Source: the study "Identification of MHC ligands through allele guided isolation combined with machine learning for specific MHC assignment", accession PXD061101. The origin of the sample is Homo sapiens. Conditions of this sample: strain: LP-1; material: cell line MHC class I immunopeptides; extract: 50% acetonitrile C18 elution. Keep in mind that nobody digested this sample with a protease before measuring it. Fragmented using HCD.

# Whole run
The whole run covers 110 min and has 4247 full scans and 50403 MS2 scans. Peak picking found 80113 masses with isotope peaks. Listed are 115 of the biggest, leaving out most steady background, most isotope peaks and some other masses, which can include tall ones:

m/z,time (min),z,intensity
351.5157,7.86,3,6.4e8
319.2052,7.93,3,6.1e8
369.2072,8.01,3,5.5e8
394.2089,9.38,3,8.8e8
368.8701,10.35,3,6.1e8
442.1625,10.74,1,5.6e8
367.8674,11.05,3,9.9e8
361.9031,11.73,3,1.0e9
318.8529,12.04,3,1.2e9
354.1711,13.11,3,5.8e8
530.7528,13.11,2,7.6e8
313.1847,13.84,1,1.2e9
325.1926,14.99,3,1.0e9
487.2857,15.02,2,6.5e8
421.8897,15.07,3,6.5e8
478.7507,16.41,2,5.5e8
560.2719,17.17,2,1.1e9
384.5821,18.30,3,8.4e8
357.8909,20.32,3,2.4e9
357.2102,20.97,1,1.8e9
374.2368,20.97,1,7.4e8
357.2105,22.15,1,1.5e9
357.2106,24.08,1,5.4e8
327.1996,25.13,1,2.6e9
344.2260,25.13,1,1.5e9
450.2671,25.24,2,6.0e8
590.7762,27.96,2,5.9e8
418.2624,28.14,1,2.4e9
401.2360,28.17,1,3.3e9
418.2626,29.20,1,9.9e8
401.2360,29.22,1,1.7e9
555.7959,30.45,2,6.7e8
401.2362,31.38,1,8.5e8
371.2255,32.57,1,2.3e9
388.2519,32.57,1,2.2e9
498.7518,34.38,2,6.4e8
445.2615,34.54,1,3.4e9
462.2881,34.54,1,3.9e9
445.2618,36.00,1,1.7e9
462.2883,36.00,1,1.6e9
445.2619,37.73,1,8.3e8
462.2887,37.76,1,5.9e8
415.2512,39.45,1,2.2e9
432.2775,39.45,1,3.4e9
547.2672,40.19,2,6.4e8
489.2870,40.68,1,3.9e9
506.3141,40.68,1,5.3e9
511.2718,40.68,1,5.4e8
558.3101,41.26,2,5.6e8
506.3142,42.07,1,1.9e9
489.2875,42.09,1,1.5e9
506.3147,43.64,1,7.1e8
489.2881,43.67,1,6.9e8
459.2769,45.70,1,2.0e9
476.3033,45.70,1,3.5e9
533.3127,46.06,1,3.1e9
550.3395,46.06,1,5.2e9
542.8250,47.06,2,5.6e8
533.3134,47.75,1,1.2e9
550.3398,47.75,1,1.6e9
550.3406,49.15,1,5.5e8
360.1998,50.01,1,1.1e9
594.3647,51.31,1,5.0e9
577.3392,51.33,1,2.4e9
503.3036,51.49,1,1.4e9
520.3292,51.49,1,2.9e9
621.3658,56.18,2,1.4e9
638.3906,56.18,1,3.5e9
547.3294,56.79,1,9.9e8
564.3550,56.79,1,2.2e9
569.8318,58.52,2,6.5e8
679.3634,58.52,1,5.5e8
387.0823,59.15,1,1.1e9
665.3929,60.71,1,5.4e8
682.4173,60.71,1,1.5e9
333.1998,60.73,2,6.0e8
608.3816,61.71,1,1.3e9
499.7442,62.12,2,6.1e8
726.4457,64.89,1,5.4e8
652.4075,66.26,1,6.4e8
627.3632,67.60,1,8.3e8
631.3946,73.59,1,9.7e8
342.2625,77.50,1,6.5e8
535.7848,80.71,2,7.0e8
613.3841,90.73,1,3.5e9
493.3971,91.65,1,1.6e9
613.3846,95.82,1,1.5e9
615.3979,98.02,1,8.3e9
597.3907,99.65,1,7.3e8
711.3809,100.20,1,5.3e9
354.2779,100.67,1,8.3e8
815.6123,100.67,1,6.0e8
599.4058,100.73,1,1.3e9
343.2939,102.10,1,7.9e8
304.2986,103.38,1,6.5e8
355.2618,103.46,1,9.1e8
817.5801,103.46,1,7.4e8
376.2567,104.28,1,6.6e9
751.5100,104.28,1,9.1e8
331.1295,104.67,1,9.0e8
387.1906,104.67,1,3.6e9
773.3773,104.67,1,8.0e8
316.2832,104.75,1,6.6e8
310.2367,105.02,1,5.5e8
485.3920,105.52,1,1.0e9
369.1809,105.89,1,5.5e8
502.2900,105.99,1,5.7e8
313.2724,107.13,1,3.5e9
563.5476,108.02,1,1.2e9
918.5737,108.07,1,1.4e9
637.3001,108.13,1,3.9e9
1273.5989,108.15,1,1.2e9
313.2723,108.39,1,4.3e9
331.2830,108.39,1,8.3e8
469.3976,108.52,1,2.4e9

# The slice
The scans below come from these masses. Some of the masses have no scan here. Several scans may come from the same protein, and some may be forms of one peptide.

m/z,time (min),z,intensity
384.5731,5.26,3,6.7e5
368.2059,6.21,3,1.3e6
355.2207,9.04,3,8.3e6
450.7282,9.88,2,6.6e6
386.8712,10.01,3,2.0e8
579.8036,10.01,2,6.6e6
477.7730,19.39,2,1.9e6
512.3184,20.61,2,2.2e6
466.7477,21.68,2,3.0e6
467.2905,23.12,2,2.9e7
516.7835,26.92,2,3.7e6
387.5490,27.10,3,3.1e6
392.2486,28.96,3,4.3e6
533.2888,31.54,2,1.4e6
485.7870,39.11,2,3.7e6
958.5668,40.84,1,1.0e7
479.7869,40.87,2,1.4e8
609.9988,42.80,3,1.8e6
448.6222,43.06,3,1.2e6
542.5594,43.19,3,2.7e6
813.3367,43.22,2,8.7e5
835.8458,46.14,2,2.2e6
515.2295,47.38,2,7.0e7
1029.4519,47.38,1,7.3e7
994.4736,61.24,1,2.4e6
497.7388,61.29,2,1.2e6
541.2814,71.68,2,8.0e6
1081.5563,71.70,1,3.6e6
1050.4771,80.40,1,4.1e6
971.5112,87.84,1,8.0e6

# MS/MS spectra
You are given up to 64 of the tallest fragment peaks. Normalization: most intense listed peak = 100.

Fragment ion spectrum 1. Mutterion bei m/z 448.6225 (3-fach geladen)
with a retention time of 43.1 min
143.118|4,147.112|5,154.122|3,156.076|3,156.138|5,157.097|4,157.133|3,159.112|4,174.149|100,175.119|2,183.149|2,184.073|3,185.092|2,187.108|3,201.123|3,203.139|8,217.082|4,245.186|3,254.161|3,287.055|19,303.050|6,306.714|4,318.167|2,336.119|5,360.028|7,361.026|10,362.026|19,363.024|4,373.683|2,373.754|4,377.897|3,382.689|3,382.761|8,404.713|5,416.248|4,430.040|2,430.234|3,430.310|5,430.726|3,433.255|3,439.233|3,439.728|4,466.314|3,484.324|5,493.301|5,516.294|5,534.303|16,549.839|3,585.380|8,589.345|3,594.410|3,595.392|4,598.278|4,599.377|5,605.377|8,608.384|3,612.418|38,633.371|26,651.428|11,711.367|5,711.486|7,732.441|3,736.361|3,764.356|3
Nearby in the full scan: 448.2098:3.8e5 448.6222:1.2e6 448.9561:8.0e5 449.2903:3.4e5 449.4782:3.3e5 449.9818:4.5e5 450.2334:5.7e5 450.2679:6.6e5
Peptide call: RLYTVVPRLVK
Match confidence: secure
Source protein: Isoleucine--tRNA ligase, cytoplasmic (IARS1, P41252)
Annotated peaks: 147.11 -> y1 | 612.42 -> y5 | 306.71 -> y5++ | 711.49 -> y6 | 433.26 -> b3 | 534.30 -> b4 | 633.37 -> b5 | 732.44 -> b6 | 493.30 -> b8++ | 549.84 -> b9++ | 599.38 -> b10++ | 595.39 -> y5-NH3 | 585.38 -> y10-H2O++ | 516.29 -> b4-H2O | 605.38 -> a5 | 466.31 -> int. VPRL

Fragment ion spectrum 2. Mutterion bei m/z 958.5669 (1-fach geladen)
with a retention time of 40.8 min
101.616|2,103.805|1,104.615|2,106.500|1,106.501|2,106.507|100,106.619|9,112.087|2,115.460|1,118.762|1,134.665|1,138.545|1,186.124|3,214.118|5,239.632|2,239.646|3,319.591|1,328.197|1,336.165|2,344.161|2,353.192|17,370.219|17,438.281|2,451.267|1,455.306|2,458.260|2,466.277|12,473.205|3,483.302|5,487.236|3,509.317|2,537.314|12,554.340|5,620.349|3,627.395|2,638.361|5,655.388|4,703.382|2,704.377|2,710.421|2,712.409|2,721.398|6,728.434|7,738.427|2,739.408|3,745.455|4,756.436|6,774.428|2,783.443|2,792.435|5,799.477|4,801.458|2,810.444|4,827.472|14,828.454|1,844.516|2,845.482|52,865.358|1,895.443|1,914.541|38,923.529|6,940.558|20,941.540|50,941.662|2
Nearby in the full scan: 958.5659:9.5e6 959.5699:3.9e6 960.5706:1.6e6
Peptide call: NVRIATTAL
Match confidence: secure
Source protein: Lysosomal-associated transmembrane protein 5 (LAPTM5, Q13571)
Annotated peaks: 745.46 -> y7 | 844.52 -> y8 | 214.12 -> b2 | 370.22 -> b3 | 483.30 -> b4 | 554.34 -> b5 | 655.39 -> b6 | 756.44 -> b7 | 827.47 -> b8 | 458.26 -> y5-H2O | 728.43 -> y7-NH3 | 466.28 -> b4-NH3 | 537.31 -> b5-NH3 | 638.36 -> b6-NH3 | 738.43 -> b7-H2O | 739.41 -> b7-NH3 | 810.44 -> b8-NH3 | 186.12 -> a2 | 455.31 -> a4 | 627.40 -> a6 | 799.48 -> a8 | 940.56 -> precursor-H2O | 941.54 -> precursor-NH3 | 112.09 -> immonium R-NH3

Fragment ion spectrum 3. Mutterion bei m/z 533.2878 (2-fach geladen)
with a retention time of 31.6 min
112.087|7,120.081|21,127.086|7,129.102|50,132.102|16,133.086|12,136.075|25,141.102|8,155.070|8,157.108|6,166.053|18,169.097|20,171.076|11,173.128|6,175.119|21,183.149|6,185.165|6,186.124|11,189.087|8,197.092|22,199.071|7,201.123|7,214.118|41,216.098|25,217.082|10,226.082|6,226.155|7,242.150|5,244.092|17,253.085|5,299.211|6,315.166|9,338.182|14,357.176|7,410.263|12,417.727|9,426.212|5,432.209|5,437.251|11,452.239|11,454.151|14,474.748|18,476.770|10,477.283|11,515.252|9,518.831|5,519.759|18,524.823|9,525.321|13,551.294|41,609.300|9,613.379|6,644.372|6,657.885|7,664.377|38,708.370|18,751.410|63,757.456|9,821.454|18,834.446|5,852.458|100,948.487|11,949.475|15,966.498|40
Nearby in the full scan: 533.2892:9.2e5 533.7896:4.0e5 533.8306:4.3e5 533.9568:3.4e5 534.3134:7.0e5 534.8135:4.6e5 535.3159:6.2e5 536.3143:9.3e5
Peptide call: VNTSLNVYR
Match confidence: secure
Source protein: Complex I assembly factor TIMMDC1, mitochondrial (TIMMDC1, Q9NPL8)
Annotated peaks: 175.12 -> y1 | 338.18 -> y2 | 437.25 -> y3 | 551.29 -> y4 | 664.38 -> y5 | 751.41 -> y6 | 852.46 -> y7 | 966.50 -> y8 | 214.12 -> b2 | 315.17 -> b3 | 157.11 -> y1-H2O | 834.45 -> y7-H2O | 417.73 -> y7-H2O++ | 948.49 -> y8-H2O | 949.48 -> y8-NH3 | 474.75 -> y8-H2O++ | 197.09 -> b2-NH3 | 186.12 -> a2 | 171.08 -> int. TS-H2O | 173.13 -> int. SL-CO | 189.09 -> int. TS | 201.12 -> int. SL | 216.10 -> int. NT | 112.09 -> immonium R-NH3 | 136.08 -> immonium Y

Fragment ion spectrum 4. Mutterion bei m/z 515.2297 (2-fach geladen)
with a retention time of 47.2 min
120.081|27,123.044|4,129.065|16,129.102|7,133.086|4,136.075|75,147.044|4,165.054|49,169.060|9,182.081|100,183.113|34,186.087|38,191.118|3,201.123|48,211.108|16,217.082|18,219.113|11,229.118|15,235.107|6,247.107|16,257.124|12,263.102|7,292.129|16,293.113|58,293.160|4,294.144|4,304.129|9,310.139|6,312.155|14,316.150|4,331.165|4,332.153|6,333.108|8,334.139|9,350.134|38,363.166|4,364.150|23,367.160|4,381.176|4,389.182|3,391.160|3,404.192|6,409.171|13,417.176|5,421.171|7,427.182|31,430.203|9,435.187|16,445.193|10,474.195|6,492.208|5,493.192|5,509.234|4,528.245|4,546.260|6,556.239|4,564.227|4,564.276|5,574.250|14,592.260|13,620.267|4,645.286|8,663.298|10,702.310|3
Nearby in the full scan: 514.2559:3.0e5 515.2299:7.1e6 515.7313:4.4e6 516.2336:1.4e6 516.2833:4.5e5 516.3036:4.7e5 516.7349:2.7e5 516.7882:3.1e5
Peptide call: EVTDFAGQY
Match confidence: secure
Source protein: Isoleucine--tRNA ligase, cytoplasmic (IARS1, P41252)
Annotated peaks: 182.08 -> y1 | 310.14 -> y2 | 367.16 -> y3 | 229.12 -> b2 | 445.19 -> b4 | 592.26 -> b5 | 663.30 -> b6 | 292.13 -> y2-H2O | 293.11 -> y2-NH3 | 350.13 -> y3-NH3 | 421.17 -> y4-NH3 | 211.11 -> b2-H2O | 312.16 -> b3-H2O | 427.18 -> b4-H2O | 574.25 -> b5-H2O | 645.29 -> b6-H2O | 702.31 -> b7-H2O | 201.12 -> a2 | 129.07 -> int. AG | 186.09 -> int. GQ | 191.12 -> int. FA-CO | 217.08 -> int. TD | 219.11 -> int. FA | 235.11 -> int. DF-CO | 257.12 -> int. AGQ | 263.10 -> int. DF | 316.15 -> int. VTD | 334.14 -> int. DFA | 364.15 -> int. TDF | 391.16 -> int. DFAG | 404.19 -> int. FAGQ | 435.19 -> int. TDFA | 120.08 -> immonium F | 136.08 -> immonium Y

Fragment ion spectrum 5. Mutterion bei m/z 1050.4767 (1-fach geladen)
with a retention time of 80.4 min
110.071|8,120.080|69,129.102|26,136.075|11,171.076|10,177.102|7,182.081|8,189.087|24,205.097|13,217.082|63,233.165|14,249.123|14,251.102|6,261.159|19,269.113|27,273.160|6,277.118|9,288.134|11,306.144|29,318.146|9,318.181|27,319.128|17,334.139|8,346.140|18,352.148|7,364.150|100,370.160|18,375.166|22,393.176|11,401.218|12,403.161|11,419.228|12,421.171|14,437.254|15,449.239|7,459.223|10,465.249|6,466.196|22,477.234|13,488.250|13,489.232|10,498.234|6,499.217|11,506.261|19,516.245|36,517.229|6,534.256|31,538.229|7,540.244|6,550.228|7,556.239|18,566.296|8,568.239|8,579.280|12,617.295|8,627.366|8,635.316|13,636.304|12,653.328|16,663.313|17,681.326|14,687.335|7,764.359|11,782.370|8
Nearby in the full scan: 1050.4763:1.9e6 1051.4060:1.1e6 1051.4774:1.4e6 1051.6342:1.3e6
Peptide call: SEFLGFTSY
Match confidence: secure
Source protein: Protein DBF4 homolog A (DBF4, Q9UBU7)
Annotated peaks: 182.08 -> y1 | 269.11 -> y2 | 370.16 -> y3 | 517.23 -> y4 | 687.34 -> y6 | 217.08 -> b2 | 364.15 -> b3 | 477.23 -> b4 | 534.26 -> b5 | 681.33 -> b6 | 782.37 -> b7 | 251.10 -> y2-H2O | 352.15 -> y3-H2O | 499.22 -> y4-H2O | 556.24 -> y5-H2O | 459.22 -> b4-H2O | 516.25 -> b5-H2O | 663.31 -> b6-H2O | 764.36 -> b7-H2O | 189.09 -> a2 | 449.24 -> a4 | 506.26 -> a5 | 653.33 -> a6 | 177.10 -> int. GF-CO | 205.10 -> int. GF | 233.17 -> int. FL-CO | 249.12 -> int. FT | 261.16 -> int. FL | 277.12 -> int. EF | 288.13 -> int. GFT-H2O | 306.14 -> int. GFT | 318.18 -> int. FLG | 393.18 -> int. GFTS | 419.23 -> int. LGFT | 465.25 -> int. FLGF | 120.08 -> immonium F | 136.08 -> immonium Y

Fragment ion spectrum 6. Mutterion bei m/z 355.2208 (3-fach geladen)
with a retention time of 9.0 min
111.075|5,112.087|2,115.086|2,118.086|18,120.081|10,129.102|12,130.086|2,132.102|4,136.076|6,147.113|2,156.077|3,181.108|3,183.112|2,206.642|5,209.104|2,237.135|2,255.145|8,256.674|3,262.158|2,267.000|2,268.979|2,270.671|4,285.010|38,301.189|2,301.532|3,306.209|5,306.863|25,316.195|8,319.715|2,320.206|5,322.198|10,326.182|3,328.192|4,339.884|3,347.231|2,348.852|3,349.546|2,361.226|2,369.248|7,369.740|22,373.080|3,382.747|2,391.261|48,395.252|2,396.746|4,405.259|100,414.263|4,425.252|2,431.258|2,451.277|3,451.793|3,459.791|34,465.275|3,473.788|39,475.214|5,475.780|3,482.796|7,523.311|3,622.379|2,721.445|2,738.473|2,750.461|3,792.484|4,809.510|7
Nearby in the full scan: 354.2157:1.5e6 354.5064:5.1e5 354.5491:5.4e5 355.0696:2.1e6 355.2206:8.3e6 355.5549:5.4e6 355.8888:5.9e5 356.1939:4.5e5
Peptide call: RVRQVVAHV
Match confidence: secure
Source protein: Protein PML (PML, P29590)
Annotated peaks: 118.09 -> y1 | 255.15 -> y2 | 326.18 -> y3 | 425.25 -> y4 | 206.64 -> b3++ | 270.67 -> b4++ | 320.21 -> b5++ | 738.47 -> b6 | 369.74 -> b6++ | 809.51 -> b7 | 405.26 -> b7++ | 473.79 -> b8++ | 237.14 -> y2-H2O | 120.08 -> b2-NH3++ | 395.25 -> b3-NH3 | 523.31 -> b4-NH3 | 262.16 -> b4-NH3++ | 622.38 -> b5-NH3 | 721.45 -> b6-NH3 | 361.23 -> b6-NH3++ | 792.48 -> b7-NH3 | 396.75 -> b7-NH3++ | 465.28 -> b8-NH3++ | 349.55 -> precursor-NH3+++ | 181.11 -> int. AH-CO | 209.10 -> int. AH | 112.09 -> immonium R-NH3

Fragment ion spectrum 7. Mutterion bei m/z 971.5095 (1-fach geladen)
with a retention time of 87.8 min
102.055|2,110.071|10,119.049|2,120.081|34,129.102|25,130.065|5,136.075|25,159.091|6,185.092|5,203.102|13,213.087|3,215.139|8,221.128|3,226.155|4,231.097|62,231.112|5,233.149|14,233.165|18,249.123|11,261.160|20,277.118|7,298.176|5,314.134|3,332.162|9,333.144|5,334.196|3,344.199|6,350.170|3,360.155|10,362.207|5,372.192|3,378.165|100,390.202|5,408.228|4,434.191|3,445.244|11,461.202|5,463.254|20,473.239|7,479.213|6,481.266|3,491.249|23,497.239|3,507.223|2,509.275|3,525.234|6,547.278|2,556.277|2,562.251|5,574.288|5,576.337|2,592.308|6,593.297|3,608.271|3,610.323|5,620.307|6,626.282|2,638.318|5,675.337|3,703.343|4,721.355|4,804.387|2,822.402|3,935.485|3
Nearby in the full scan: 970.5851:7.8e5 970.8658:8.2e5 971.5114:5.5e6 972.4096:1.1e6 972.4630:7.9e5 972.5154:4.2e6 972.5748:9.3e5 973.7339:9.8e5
Peptide call: TEFIFTTI
Match confidence: secure
Source protein: Isoleucine--tRNA ligase, cytoplasmic (IARS1, P41252)
Annotated peaks: 233.15 -> y2 | 334.20 -> y3 | 481.27 -> y4 | 231.10 -> b2 | 378.17 -> b3 | 491.25 -> b4 | 638.32 -> b5 | 215.14 -> y2-H2O | 463.25 -> y4-H2O | 576.34 -> y5-H2O | 473.24 -> b4-H2O | 620.31 -> b5-H2O | 721.36 -> b6-H2O | 822.40 -> b7-H2O | 203.10 -> a2 | 350.17 -> a3 | 610.32 -> a5 | 221.13 -> int. FT-CO | 231.11 -> int. FT-H2O | 233.17 -> int. FI-CO | 249.12 -> int. FT | 261.16 -> int. FI | 277.12 -> int. EF | 344.20 -> int. IFT-H2O | 362.21 -> int. IFT | 372.19 -> int. EFI-H2O | 390.20 -> int. EFI | 408.23 -> int. FIF | 509.28 -> int. FIFT | 102.06 -> immonium E | 120.08 -> immonium F

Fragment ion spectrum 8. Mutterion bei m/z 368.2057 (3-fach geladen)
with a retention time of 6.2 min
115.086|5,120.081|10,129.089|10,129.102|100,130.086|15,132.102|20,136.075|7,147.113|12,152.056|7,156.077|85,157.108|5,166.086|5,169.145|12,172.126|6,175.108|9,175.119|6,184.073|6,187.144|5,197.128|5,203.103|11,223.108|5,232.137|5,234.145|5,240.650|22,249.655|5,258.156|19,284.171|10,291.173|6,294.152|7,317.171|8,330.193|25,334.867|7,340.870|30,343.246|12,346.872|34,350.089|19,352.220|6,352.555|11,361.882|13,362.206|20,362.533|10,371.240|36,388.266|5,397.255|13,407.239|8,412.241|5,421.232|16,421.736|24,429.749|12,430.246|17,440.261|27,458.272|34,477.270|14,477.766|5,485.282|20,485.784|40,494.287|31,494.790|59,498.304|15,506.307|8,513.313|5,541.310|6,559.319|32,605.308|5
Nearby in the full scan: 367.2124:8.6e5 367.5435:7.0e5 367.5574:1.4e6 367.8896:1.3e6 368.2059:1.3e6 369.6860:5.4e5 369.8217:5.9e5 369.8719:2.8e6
Peptide call: RTLSM(+15.99)TLKH
Match confidence: secure
Source protein: Vacuolar protein sorting-associated protein 52 homolog (VPS52, Q8N1B4)
Annotated peaks: 156.08 -> y1 | 284.17 -> y2 | 397.26 -> y3 | 498.30 -> y4 | 249.66 -> y4++ | 258.16 -> b2 | 371.24 -> b3 | 458.27 -> b4 | 605.31 -> b5 | 240.65 -> y4-H2O++ | 440.26 -> b4-H2O | 541.31 -> b5-CH4SO | 294.15 -> b5-H2O++ | 343.25 -> a3 | 346.87 -> precursor-CH4SO+++ | 362.21 -> precursor-H2O+++ | 362.53 -> precursor-NH3+++

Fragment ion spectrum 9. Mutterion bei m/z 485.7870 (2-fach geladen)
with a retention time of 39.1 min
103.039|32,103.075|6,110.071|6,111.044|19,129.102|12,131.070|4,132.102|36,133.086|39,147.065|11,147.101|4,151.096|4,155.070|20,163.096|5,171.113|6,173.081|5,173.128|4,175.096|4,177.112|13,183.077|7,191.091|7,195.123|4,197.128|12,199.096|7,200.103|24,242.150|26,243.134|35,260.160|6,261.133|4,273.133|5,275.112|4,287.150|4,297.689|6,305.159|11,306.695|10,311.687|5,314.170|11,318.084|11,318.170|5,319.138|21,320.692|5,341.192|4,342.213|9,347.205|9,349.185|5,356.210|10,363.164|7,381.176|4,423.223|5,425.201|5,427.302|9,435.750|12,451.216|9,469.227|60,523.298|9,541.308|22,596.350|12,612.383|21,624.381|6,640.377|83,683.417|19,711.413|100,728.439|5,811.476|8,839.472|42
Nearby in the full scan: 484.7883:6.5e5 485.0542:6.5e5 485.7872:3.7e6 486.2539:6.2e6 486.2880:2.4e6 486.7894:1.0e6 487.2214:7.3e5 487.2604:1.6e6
Peptide call: SPRVTVAQL
Match confidence: probable
Source protein: Protein-lysine N-methyltransferase EEF2KMT (EEF2KMT, Q96G04) (or a close relative)
Annotated peaks: 132.10 -> y1 | 260.16 -> y2 | 341.19 -> b3 | 541.31 -> b5 | 640.38 -> b6 | 320.69 -> b6++ | 711.41 -> b7 | 356.21 -> b7++ | 839.47 -> b8 | 242.15 -> y2-H2O | 243.13 -> y2-NH3 | 314.17 -> y3-NH3 | 523.30 -> b5-H2O | 311.69 -> b6-H2O++ | 347.21 -> b7-H2O++ | 612.38 -> a6 | 683.42 -> a7 | 811.48 -> a8 | 171.11 -> int. VA | 200.10 -> int. AQ | 624.38 -> int. PRVTVA

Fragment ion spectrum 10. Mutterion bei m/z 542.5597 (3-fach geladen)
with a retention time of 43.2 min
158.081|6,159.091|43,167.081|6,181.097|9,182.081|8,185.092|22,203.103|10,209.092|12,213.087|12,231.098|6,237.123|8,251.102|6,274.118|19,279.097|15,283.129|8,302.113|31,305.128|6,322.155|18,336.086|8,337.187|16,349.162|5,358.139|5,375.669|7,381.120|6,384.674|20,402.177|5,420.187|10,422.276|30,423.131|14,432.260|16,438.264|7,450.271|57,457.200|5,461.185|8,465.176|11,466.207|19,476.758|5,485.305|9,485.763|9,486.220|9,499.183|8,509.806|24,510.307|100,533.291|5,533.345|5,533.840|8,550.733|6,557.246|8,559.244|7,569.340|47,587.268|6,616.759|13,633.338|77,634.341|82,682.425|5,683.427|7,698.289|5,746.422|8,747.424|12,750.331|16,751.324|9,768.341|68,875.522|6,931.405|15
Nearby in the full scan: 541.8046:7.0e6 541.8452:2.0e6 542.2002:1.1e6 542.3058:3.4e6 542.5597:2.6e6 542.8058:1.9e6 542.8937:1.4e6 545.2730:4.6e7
Peptide call: ETYDWYPNHHTY
Match confidence: secure
Source protein: Small ribosomal subunit protein mS33 (MRPS33, Q9Y291)
Annotated peaks: 182.08 -> y1 | 283.13 -> y2 | 420.19 -> y3 | 557.25 -> y4 | 768.34 -> y6 | 384.67 -> y6++ | 931.41 -> y7 | 466.21 -> y7++ | 559.24 -> y8++ | 616.76 -> y9++ | 698.29 -> y10++ | 231.10 -> b2 | 402.18 -> y3-H2O | 750.33 -> y6-H2O | 375.67 -> y6-H2O++ | 457.20 -> y7-H2O++ | 550.73 -> y8-NH3++ | 213.09 -> b2-H2O | 203.10 -> a2 | 349.16 -> int. PNH | 465.18 -> int. YDW | 486.22 -> int. PNHH | 587.27 -> int. PNHHT | 159.09 -> immonium W

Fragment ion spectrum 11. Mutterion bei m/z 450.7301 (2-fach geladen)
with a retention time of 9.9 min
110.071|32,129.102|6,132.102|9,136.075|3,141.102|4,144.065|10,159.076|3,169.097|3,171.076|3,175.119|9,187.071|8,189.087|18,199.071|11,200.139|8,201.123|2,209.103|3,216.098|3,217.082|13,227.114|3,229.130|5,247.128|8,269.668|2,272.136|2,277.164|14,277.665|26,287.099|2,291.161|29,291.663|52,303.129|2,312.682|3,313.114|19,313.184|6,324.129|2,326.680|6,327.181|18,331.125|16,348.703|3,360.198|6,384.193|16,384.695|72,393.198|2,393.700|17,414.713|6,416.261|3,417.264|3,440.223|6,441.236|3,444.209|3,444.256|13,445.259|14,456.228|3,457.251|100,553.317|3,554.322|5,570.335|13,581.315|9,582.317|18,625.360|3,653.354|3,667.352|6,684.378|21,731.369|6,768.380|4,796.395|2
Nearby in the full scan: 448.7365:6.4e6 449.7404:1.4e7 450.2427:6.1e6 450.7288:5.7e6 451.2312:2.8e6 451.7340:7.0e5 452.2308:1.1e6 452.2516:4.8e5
Peptide call: DTNLPANR
Match confidence: secure
Source protein: D-dopachrome decarboxylase (DDT, P30046) (or a close relative)
Annotated peaks: 175.12 -> y1 | 360.20 -> y3 | 457.25 -> y4 | 229.13 -> y4++ | 570.34 -> y5 | 684.38 -> y6 | 217.08 -> b2 | 331.13 -> b3 | 444.21 -> b4 | 272.14 -> y2-NH3 | 440.22 -> y4-NH3 | 667.35 -> y6-NH3 | 199.07 -> b2-H2O | 313.11 -> b3-H2O | 189.09 -> a2 | 303.13 -> a3

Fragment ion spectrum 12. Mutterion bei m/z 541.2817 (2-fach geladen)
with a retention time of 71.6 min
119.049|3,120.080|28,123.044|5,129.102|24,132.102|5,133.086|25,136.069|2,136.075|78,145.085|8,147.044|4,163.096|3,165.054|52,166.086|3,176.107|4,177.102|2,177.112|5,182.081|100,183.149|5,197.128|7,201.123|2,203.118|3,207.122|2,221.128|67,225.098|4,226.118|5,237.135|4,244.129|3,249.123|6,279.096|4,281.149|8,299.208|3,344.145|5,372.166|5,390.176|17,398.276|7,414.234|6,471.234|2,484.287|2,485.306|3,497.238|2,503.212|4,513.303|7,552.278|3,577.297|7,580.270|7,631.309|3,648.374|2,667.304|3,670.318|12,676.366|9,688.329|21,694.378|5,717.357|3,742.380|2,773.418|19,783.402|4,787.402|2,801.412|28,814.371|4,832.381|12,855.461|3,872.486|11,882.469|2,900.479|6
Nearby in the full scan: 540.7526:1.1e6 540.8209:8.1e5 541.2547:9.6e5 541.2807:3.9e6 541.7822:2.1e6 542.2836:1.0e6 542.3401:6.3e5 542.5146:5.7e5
Peptide call: (-17.03)-QLYDKGLVY
Match confidence: secure
Source protein: Isoleucine--tRNA ligase, cytoplasmic (IARS1, P41252)
Annotated peaks: 182.08 -> y1 | 281.15 -> y2 | 694.38 -> y6 | 503.21 -> b4 | 631.31 -> b5 | 688.33 -> b6 | 801.41 -> b7 | 900.48 -> b8 | 676.37 -> y6-H2O | 670.32 -> b6-H2O | 783.40 -> b7-H2O | 882.47 -> b8-H2O | 197.13 -> a2 | 773.42 -> a7 | 872.49 -> a8 | 244.13 -> int. DK | 279.10 -> int. YD | 299.21 -> int. KGL | 398.28 -> int. KGLV | 414.23 -> int. DKGL | 136.08 -> immonium Y

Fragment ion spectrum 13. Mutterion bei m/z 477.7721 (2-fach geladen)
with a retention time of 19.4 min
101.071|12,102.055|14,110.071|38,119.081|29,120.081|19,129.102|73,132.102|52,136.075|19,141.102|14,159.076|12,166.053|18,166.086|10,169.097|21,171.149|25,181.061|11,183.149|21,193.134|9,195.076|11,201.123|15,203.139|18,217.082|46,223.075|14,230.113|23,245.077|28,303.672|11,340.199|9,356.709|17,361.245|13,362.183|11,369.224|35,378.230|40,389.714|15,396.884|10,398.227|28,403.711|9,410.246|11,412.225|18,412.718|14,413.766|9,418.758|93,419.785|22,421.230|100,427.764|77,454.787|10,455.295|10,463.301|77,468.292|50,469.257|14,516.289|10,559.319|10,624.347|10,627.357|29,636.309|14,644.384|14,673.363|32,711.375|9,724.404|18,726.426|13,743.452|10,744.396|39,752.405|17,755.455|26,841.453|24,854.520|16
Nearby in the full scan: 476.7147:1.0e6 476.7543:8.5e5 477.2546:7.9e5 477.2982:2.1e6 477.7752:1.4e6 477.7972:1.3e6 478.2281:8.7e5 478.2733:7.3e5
Peptide call: IPANSSRPL
Match confidence: probable
Source protein: G2 and S phase-expressed protein 1 (GTSE1, Q9NYZ3)
Annotated peaks: 132.10 -> y1 | 559.32 -> y5 | 673.36 -> y6 | 744.40 -> y7 | 841.45 -> y8 | 421.23 -> y8++ | 412.23 -> b8++ | 412.72 -> y8-NH3++ | 193.13 -> b2-H2O | 403.71 -> b8-NH3++ | 183.15 -> a2 | 469.26 -> precursor-NH3++

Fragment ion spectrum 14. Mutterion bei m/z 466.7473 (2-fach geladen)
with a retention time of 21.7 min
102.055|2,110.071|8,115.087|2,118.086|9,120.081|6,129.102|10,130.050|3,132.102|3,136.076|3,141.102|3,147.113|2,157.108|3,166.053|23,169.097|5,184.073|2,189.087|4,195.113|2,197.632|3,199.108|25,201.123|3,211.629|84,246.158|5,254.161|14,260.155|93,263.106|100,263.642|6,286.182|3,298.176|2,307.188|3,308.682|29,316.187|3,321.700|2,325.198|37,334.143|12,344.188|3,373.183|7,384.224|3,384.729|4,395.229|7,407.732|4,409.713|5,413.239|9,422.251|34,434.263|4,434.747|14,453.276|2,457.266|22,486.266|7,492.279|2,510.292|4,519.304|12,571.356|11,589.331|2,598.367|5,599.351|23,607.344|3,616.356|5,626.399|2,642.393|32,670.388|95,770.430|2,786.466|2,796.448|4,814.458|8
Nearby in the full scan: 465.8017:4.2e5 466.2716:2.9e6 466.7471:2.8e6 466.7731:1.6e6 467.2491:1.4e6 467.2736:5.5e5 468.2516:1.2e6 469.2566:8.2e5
Peptide call: SERIIAPM(+15.99)
Match confidence: probable
Source protein: Abasic site processing protein HMCES (HMCES, Q96FZ2)
Annotated peaks: 166.05 -> y1 | 263.11 -> y2 | 334.14 -> y3 | 373.18 -> b3 | 486.27 -> b4 | 599.35 -> b5 | 670.39 -> b6 | 384.22 -> b7++ | 199.11 -> y2-CH4SO | 189.09 -> a2 | 571.36 -> a5 | 642.39 -> a6 | 434.75 -> precursor-CH4SO++ | 102.06 -> immonium E

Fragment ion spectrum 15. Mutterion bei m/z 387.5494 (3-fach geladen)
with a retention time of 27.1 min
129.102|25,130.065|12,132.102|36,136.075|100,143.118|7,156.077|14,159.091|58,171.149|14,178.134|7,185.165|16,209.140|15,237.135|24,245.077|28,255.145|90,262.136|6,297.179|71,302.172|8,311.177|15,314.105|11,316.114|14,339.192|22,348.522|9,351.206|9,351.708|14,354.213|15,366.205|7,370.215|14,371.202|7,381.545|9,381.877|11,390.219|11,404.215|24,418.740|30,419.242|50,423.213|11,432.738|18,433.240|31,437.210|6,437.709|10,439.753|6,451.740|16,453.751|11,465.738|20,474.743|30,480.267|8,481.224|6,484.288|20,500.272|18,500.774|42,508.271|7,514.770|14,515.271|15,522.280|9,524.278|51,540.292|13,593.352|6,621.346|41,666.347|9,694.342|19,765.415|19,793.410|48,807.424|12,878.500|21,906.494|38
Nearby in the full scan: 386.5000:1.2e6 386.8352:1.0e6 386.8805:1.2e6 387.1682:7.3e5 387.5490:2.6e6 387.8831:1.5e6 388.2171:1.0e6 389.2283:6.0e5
Peptide call: IVRDHWVHV
Match confidence: secure
Source protein: NADH dehydrogenase [ubiquinone] 1 beta subcomplex subunit 1 (NDUFB1, O75438)
Annotated peaks: 255.15 -> y2 | 354.21 -> y3 | 540.29 -> y4 | 474.74 -> y7++ | 524.28 -> y8++ | 484.29 -> b4 | 621.35 -> b5 | 311.18 -> b5++ | 807.42 -> b6 | 404.22 -> b6++ | 906.49 -> b7 | 453.75 -> b7++ | 522.28 -> b8++ | 237.14 -> y2-H2O | 465.74 -> y7-H2O++ | 515.27 -> y8-H2O++ | 302.17 -> b5-H2O++ | 185.17 -> a2 | 593.35 -> a5 | 878.50 -> a7 | 381.55 -> precursor-H2O+++ | 381.88 -> precursor-NH3+++ | 371.20 -> int. VRD | 423.21 -> int. HWV | 159.09 -> immonium W

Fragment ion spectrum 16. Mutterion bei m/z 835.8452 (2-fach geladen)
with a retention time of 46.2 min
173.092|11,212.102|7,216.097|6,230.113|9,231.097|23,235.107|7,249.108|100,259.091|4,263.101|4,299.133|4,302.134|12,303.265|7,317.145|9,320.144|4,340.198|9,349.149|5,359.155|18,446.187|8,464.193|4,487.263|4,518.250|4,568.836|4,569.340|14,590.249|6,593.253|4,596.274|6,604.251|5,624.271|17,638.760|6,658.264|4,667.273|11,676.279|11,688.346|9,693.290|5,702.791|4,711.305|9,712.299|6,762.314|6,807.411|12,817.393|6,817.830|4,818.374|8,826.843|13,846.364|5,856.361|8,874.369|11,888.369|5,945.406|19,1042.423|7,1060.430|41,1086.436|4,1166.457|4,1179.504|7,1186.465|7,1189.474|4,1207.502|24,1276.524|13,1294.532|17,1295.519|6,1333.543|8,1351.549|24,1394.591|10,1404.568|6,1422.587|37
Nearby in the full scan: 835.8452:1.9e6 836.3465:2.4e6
Peptide call: GDNSLHSYADFSGATE
Match confidence: probable
Source protein: Peptide-N(4)-(N-acetyl-beta-glucosaminyl)asparagine amidase (NGLY1, Q96IV0)
Annotated peaks: 249.11 -> y2 | 320.14 -> y3 | 464.19 -> y5 | 624.27 -> b6 | 711.31 -> b7 | 874.37 -> b8 | 945.41 -> b9 | 1060.43 -> b10 | 1207.50 -> b11 | 604.25 -> b11++ | 1294.53 -> b12 | 1351.55 -> b13 | 676.28 -> b13++ | 1422.59 -> b14 | 762.31 -> b15++ | 231.10 -> y2-H2O | 302.13 -> y3-H2O | 359.16 -> y4-H2O | 446.19 -> y5-H2O | 593.25 -> y6-H2O | 1166.46 -> y11-H2O | 693.29 -> b7-H2O | 856.36 -> b8-H2O | 1042.42 -> b10-H2O | 1189.47 -> b11-H2O | 1276.52 -> b12-H2O | 638.76 -> b12-H2O++ | 1333.54 -> b13-H2O | 667.27 -> b13-H2O++ | 1404.57 -> b14-H2O | 702.79 -> b14-H2O++ | 596.27 -> a6 | 1179.50 -> a11 | 1394.59 -> a14 | 826.84 -> precursor-H2O++ | 173.09 -> int. AT | 212.10 -> int. GAT-H2O | 216.10 -> int. SGA | 230.11 -> int. GAT | 235.11 -> int. YA | 263.10 -> int. DF | 317.15 -> int. SGAT

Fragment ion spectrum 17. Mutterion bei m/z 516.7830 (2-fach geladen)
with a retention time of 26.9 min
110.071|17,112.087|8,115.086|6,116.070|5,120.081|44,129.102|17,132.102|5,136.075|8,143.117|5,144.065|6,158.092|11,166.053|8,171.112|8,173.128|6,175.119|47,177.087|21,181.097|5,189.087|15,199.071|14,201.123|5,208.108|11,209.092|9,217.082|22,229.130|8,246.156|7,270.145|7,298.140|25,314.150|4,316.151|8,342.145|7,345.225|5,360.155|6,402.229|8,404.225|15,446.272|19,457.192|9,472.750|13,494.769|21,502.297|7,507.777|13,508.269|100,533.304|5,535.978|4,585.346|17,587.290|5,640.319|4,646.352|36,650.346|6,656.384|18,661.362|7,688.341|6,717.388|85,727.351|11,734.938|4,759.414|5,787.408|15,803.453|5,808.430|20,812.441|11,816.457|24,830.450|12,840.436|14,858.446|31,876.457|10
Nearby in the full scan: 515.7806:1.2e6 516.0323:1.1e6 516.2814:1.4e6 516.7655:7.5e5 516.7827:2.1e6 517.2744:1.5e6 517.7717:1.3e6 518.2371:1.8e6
Peptide call: (-17.03)-QTFARTVAR
Match confidence: secure
Source protein: Transcription factor MafG (MAFG, O15525) (or a close relative)
Annotated peaks: 175.12 -> y1 | 246.16 -> y2 | 345.23 -> y3 | 446.27 -> y4 | 360.16 -> b3 | 587.29 -> b5 | 688.34 -> b6 | 787.41 -> b7 | 858.45 -> b8 | 158.09 -> y1-NH3 | 229.13 -> y2-NH3 | 585.35 -> y5-NH3 | 656.38 -> y6-NH3 | 803.45 -> y7-NH3 | 402.23 -> y7-NH3++ | 342.15 -> b3-H2O | 840.44 -> b8-H2O | 759.41 -> a7 | 830.45 -> a8 | 507.78 -> precursor-H2O++ | 508.27 -> precursor-NH3++ | 143.12 -> int. VA-CO | 171.11 -> int. VA | 173.13 -> int. TV-CO | 201.12 -> int. TV | 112.09 -> immonium R-NH3 | 120.08 -> immonium F

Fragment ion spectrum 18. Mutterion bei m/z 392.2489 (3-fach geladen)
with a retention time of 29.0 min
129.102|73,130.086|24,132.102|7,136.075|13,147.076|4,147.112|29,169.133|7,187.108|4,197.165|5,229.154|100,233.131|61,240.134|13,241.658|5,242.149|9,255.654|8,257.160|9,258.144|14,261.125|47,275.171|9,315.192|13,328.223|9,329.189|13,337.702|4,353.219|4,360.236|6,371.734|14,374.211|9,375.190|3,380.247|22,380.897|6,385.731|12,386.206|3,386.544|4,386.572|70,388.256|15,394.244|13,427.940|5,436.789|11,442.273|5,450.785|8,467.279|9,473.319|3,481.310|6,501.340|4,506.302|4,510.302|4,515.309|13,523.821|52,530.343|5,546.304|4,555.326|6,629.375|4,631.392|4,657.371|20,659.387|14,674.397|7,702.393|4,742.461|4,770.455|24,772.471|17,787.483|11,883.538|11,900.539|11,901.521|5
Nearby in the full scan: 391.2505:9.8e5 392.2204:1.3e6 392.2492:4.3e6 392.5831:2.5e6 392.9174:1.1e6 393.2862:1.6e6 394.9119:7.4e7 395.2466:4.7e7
Peptide call: KIREFILQK
Match confidence: secure
Source protein: Vacuolar protein sorting-associated protein 52 homolog (VPS52, Q8N1B4)
Annotated peaks: 147.11 -> y1 | 275.17 -> y2 | 388.26 -> y3 | 501.34 -> y4 | 467.28 -> y7++ | 523.82 -> y8++ | 674.40 -> b5 | 337.70 -> b5++ | 787.48 -> b6 | 394.24 -> b6++ | 450.79 -> b7++ | 129.10 -> y1-H2O | 130.09 -> y1-NH3 | 257.16 -> y2-H2O | 258.14 -> y2-NH3 | 515.31 -> y8-NH3++ | 510.30 -> b4-NH3 | 255.65 -> b4-NH3++ | 657.37 -> b5-NH3 | 329.19 -> b5-NH3++ | 770.46 -> b6-NH3 | 385.73 -> b6-NH3++ | 883.54 -> b7-NH3 | 442.27 -> b7-NH3++ | 506.30 -> b8-NH3++ | 386.57 -> precursor-NH3+++ | 242.15 -> int. LQ | 546.30 -> int. IREF

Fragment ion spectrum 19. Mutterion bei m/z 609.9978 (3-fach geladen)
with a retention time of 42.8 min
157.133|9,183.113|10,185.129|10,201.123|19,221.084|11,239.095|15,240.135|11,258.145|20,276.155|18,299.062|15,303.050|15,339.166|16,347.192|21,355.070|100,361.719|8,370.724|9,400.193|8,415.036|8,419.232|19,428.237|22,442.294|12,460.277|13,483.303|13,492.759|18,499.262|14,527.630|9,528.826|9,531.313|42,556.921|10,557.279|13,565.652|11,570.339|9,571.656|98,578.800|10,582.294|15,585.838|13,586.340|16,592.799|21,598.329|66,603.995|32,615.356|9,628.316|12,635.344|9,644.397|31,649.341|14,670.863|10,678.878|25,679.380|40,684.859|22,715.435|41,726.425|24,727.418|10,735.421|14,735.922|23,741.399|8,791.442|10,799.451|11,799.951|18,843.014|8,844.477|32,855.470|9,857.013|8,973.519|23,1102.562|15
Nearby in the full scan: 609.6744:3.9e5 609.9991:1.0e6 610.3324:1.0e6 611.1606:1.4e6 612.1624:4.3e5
Peptide call: DQRVVKEEEAIALAEK
Match confidence: secure
Source protein: Ras-related protein Rab-27A (RAB27A, P51159)
Annotated peaks: 276.16 -> y2 | 347.19 -> y3 | 460.28 -> y4 | 531.31 -> y5 | 644.40 -> y6 | 715.44 -> y7 | 844.48 -> y8 | 973.52 -> y9 | 1102.56 -> y10 | 571.66 -> y15+++ | 400.19 -> b3 | 499.26 -> b4 | 598.33 -> b5 | 726.43 -> b6 | 855.47 -> b7 | 428.24 -> b7++ | 492.76 -> b8++ | 557.28 -> b9++ | 592.80 -> b10++ | 649.34 -> b11++ | 684.86 -> b12++ | 741.40 -> b13++ | 258.15 -> y2-H2O | 419.23 -> b7-H2O++ | 570.34 -> a5 | 604.00 -> precursor-H2O+++ | 157.13 -> int. AI-CO | 185.13 -> int. AI | 483.30 -> int. QRVV

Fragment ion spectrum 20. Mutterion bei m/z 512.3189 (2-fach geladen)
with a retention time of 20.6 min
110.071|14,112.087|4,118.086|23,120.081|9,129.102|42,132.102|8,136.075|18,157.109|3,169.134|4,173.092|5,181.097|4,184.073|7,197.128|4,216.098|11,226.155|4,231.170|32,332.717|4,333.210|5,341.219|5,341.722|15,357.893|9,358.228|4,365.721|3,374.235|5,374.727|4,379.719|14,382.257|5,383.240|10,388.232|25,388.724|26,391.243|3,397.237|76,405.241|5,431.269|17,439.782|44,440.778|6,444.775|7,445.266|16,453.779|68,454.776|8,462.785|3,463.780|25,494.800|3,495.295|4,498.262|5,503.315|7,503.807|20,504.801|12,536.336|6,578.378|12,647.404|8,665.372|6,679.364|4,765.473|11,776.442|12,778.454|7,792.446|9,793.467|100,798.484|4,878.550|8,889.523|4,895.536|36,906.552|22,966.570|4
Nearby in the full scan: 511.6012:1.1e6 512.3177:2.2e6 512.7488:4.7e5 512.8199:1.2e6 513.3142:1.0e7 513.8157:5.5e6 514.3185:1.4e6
Peptide call: KPRPVSQLV
Match confidence: secure
Source protein: YY1-associated factor 2 (YAF2, Q8IY57)
Annotated peaks: 118.09 -> y1 | 231.17 -> y2 | 798.48 -> y7 | 895.54 -> y8 | 226.16 -> b2 | 382.26 -> b3 | 578.38 -> b5 | 333.21 -> b6++ | 793.47 -> b7 | 397.24 -> b7++ | 906.55 -> b8 | 453.78 -> b8++ | 341.22 -> y3-H2O | 647.40 -> b6-H2O | 776.44 -> b7-NH3 | 388.23 -> b7-H2O++ | 388.72 -> b7-NH3++ | 889.52 -> b8-NH3 | 444.78 -> b8-H2O++ | 445.27 -> b8-NH3++ | 765.47 -> a7 | 503.32 -> precursor-H2O++ | 503.81 -> precursor-NH3++ | 169.13 -> int. PV-CO | 197.13 -> int. PV | 216.10 -> int. SQ | 665.37 -> int. PRPVSQ | 112.09 -> immonium R-NH3

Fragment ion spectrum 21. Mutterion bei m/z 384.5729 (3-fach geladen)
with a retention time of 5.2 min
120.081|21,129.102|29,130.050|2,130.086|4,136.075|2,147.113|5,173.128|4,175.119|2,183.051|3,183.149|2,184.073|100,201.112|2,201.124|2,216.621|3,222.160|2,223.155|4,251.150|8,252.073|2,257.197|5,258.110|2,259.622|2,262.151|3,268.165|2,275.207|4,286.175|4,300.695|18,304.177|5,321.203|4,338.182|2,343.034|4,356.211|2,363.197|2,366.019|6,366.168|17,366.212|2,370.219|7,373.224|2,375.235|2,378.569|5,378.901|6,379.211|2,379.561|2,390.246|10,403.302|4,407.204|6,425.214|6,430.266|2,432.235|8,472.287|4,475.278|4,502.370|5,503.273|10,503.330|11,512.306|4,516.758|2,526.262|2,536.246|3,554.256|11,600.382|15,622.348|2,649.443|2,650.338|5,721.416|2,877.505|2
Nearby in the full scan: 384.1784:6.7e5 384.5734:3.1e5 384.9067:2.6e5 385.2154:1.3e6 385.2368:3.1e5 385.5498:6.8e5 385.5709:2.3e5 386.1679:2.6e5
Peptide call: RFQAFVKKK
Match confidence: secure
Source protein: A-kinase anchor protein 13 (AKAP13, Q12802)
Annotated peaks: 147.11 -> y1 | 275.21 -> y2 | 403.30 -> y3 | 502.37 -> y4 | 649.44 -> y5 | 304.18 -> b2 | 432.24 -> b3 | 216.62 -> b3++ | 503.27 -> b4 | 650.34 -> b5 | 877.51 -> b7 | 129.10 -> y1-H2O | 130.09 -> y1-NH3 | 257.20 -> y2-H2O | 475.28 -> a4 | 622.35 -> a5 | 378.57 -> precursor-H2O+++ | 378.90 -> precursor-NH3+++ | 375.24 -> int. FVK | 120.08 -> immonium F
Further peaks fit a co-eluting peptide: HLSSEPLSRK, 3+, precursor 385.22. Ions: 251.15 -> b2 | 338.18 -> b3 | 390.25 -> y3 | 425.21 -> b4 | 503.33 -> y4 | 554.26 -> b5 | 600.38 -> y5

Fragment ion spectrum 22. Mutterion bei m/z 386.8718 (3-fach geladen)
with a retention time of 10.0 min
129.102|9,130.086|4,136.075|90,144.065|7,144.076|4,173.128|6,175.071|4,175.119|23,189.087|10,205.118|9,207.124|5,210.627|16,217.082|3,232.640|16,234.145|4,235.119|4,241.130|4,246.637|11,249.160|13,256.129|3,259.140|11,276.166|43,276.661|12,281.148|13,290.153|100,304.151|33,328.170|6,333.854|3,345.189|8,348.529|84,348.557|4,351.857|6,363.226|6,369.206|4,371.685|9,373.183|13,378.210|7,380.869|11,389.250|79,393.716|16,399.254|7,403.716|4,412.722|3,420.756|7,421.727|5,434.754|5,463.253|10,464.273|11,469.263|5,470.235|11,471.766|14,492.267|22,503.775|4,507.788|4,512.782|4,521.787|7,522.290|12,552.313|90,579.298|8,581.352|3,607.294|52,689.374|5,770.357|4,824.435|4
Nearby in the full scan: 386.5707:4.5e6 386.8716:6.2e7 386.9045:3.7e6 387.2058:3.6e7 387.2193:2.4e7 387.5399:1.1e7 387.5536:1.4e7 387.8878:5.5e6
Peptide call: DTRPHYITR
Match confidence: secure
Source protein: Vacuolar protein sorting-associated protein 52 homolog (VPS52, Q8N1B4)
Annotated peaks: 175.12 -> y1 | 276.17 -> y2 | 389.25 -> y3 | 552.31 -> y4 | 276.66 -> y4++ | 689.37 -> y5 | 345.19 -> y5++ | 393.72 -> y6++ | 471.77 -> y7++ | 522.29 -> y8++ | 348.53 -> y8+++ | 217.08 -> b2 | 373.18 -> b3 | 470.24 -> b4 | 607.29 -> b5 | 304.15 -> b5++ | 770.36 -> b6 | 259.14 -> y2-NH3 | 463.25 -> y7-NH3++ | 189.09 -> a2 | 579.30 -> a5 | 380.87 -> precursor-H2O+++ | 207.12 -> int. PH-CO | 235.12 -> int. PH | 492.27 -> int. TRPH | 136.08 -> immonium Y

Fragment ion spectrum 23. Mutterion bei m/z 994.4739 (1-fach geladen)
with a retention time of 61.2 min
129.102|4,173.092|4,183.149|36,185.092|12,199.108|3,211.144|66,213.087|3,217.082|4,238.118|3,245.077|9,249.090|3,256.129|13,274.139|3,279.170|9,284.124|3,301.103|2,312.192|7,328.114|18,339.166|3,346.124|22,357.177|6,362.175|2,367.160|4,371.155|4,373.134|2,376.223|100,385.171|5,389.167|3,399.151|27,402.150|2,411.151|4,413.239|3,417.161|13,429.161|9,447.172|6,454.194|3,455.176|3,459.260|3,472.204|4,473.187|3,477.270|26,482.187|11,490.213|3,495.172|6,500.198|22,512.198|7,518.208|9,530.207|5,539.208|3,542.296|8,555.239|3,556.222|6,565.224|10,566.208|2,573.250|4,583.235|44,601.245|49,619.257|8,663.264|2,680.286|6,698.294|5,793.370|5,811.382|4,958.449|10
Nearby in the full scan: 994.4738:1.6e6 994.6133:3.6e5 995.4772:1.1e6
Peptide call: DETATTPIF
Match confidence: secure
Source protein: A-kinase anchor protein 13 (AKAP13, Q12802)
Annotated peaks: 279.17 -> y2 | 376.22 -> y3 | 477.27 -> y4 | 245.08 -> b2 | 346.12 -> b3 | 417.16 -> b4 | 518.21 -> b5 | 619.26 -> b6 | 459.26 -> y4-H2O | 399.15 -> b4-H2O | 500.20 -> b5-H2O | 601.25 -> b6-H2O | 698.29 -> b7-H2O | 811.38 -> b8-H2O | 217.08 -> a2 | 389.17 -> a4 | 490.21 -> a5 | 173.09 -> int. TA | 183.15 -> int. PI-CO | 199.11 -> int. TP | 211.14 -> int. PI | 256.13 -> int. TAT-H2O | 274.14 -> int. TAT | 312.19 -> int. TPI | 413.24 -> int. TTPI

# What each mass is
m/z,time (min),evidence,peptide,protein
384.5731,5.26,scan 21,RFQAFVKKK,AKAP13
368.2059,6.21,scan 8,RTLSM(+15.99)TLKH,VPS52
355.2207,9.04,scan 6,RVRQVVAHV,PML
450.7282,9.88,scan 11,DTNLPANR,DDT (or a close relative)
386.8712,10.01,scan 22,DTRPHYITR,VPS52
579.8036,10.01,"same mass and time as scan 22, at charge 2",DTRPHYITR,VPS52
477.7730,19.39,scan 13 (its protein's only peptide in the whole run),IPANSSRPL,GTSE1 (rests on one peptide)
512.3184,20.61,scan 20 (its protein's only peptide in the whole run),KPRPVSQLV,YAF2 (rests on one peptide)
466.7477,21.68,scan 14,SERIIAPM(+15.99),HMCES
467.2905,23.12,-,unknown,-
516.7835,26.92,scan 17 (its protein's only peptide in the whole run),(-17.03)-QTFARTVAR,MAFG (or a close relative) (rests on one peptide)
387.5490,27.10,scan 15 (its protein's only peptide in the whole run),IVRDHWVHV,NDUFB1 (rests on one peptide)
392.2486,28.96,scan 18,KIREFILQK,VPS52
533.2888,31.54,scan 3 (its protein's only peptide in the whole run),VNTSLNVYR,TIMMDC1 (rests on one peptide)
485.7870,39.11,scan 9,SPRVTVAQL,EEF2KMT (or a close relative)
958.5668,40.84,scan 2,NVRIATTAL,LAPTM5
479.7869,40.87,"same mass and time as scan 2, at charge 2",NVRIATTAL,LAPTM5
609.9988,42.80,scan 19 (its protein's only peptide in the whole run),DQRVVKEEEAIALAEK,RAB27A (rests on one peptide)
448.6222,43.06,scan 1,RLYTVVPRLVK,IARS1
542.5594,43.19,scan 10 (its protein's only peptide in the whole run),ETYDWYPNHHTY,MRPS33 (rests on one peptide)
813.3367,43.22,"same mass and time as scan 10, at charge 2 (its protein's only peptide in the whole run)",ETYDWYPNHHTY,MRPS33 (rests on one peptide)
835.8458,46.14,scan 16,GDNSLHSYADFSGATE,NGLY1
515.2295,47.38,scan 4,EVTDFAGQY,IARS1
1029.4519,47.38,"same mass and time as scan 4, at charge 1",EVTDFAGQY,IARS1
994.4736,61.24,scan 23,DETATTPIF,AKAP13
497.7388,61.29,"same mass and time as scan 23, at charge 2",DETATTPIF,AKAP13
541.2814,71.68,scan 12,(-17.03)-QLYDKGLVY,IARS1
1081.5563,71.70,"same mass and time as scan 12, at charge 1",(-17.03)-QLYDKGLVY,IARS1
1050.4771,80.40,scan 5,SEFLGFTSY,DBF4
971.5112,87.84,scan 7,TEFIFTTI,IARS1

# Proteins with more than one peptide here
- Scans 1, 4, 7 and 12: 4 peptides of Isoleucine--tRNA ligase, cytoplasmic (IARS1, P41252). These scans cover residues 165-173, 361-369, 715-725 and 1030-1037 of its 1262 residues.
- Scans 8, 18 and 22: 3 peptides of Vacuolar protein sorting-associated protein 52 homolog (VPS52, Q8N1B4). These scans cover residues 237-245, 421-429 and 503-511 of its 723 residues.
- Scans 21 and 23: 2 peptides of A-kinase anchor protein 13 (AKAP13, Q12802). These scans cover residues 1882-1890 and 2120-2128 of its 2813 residues.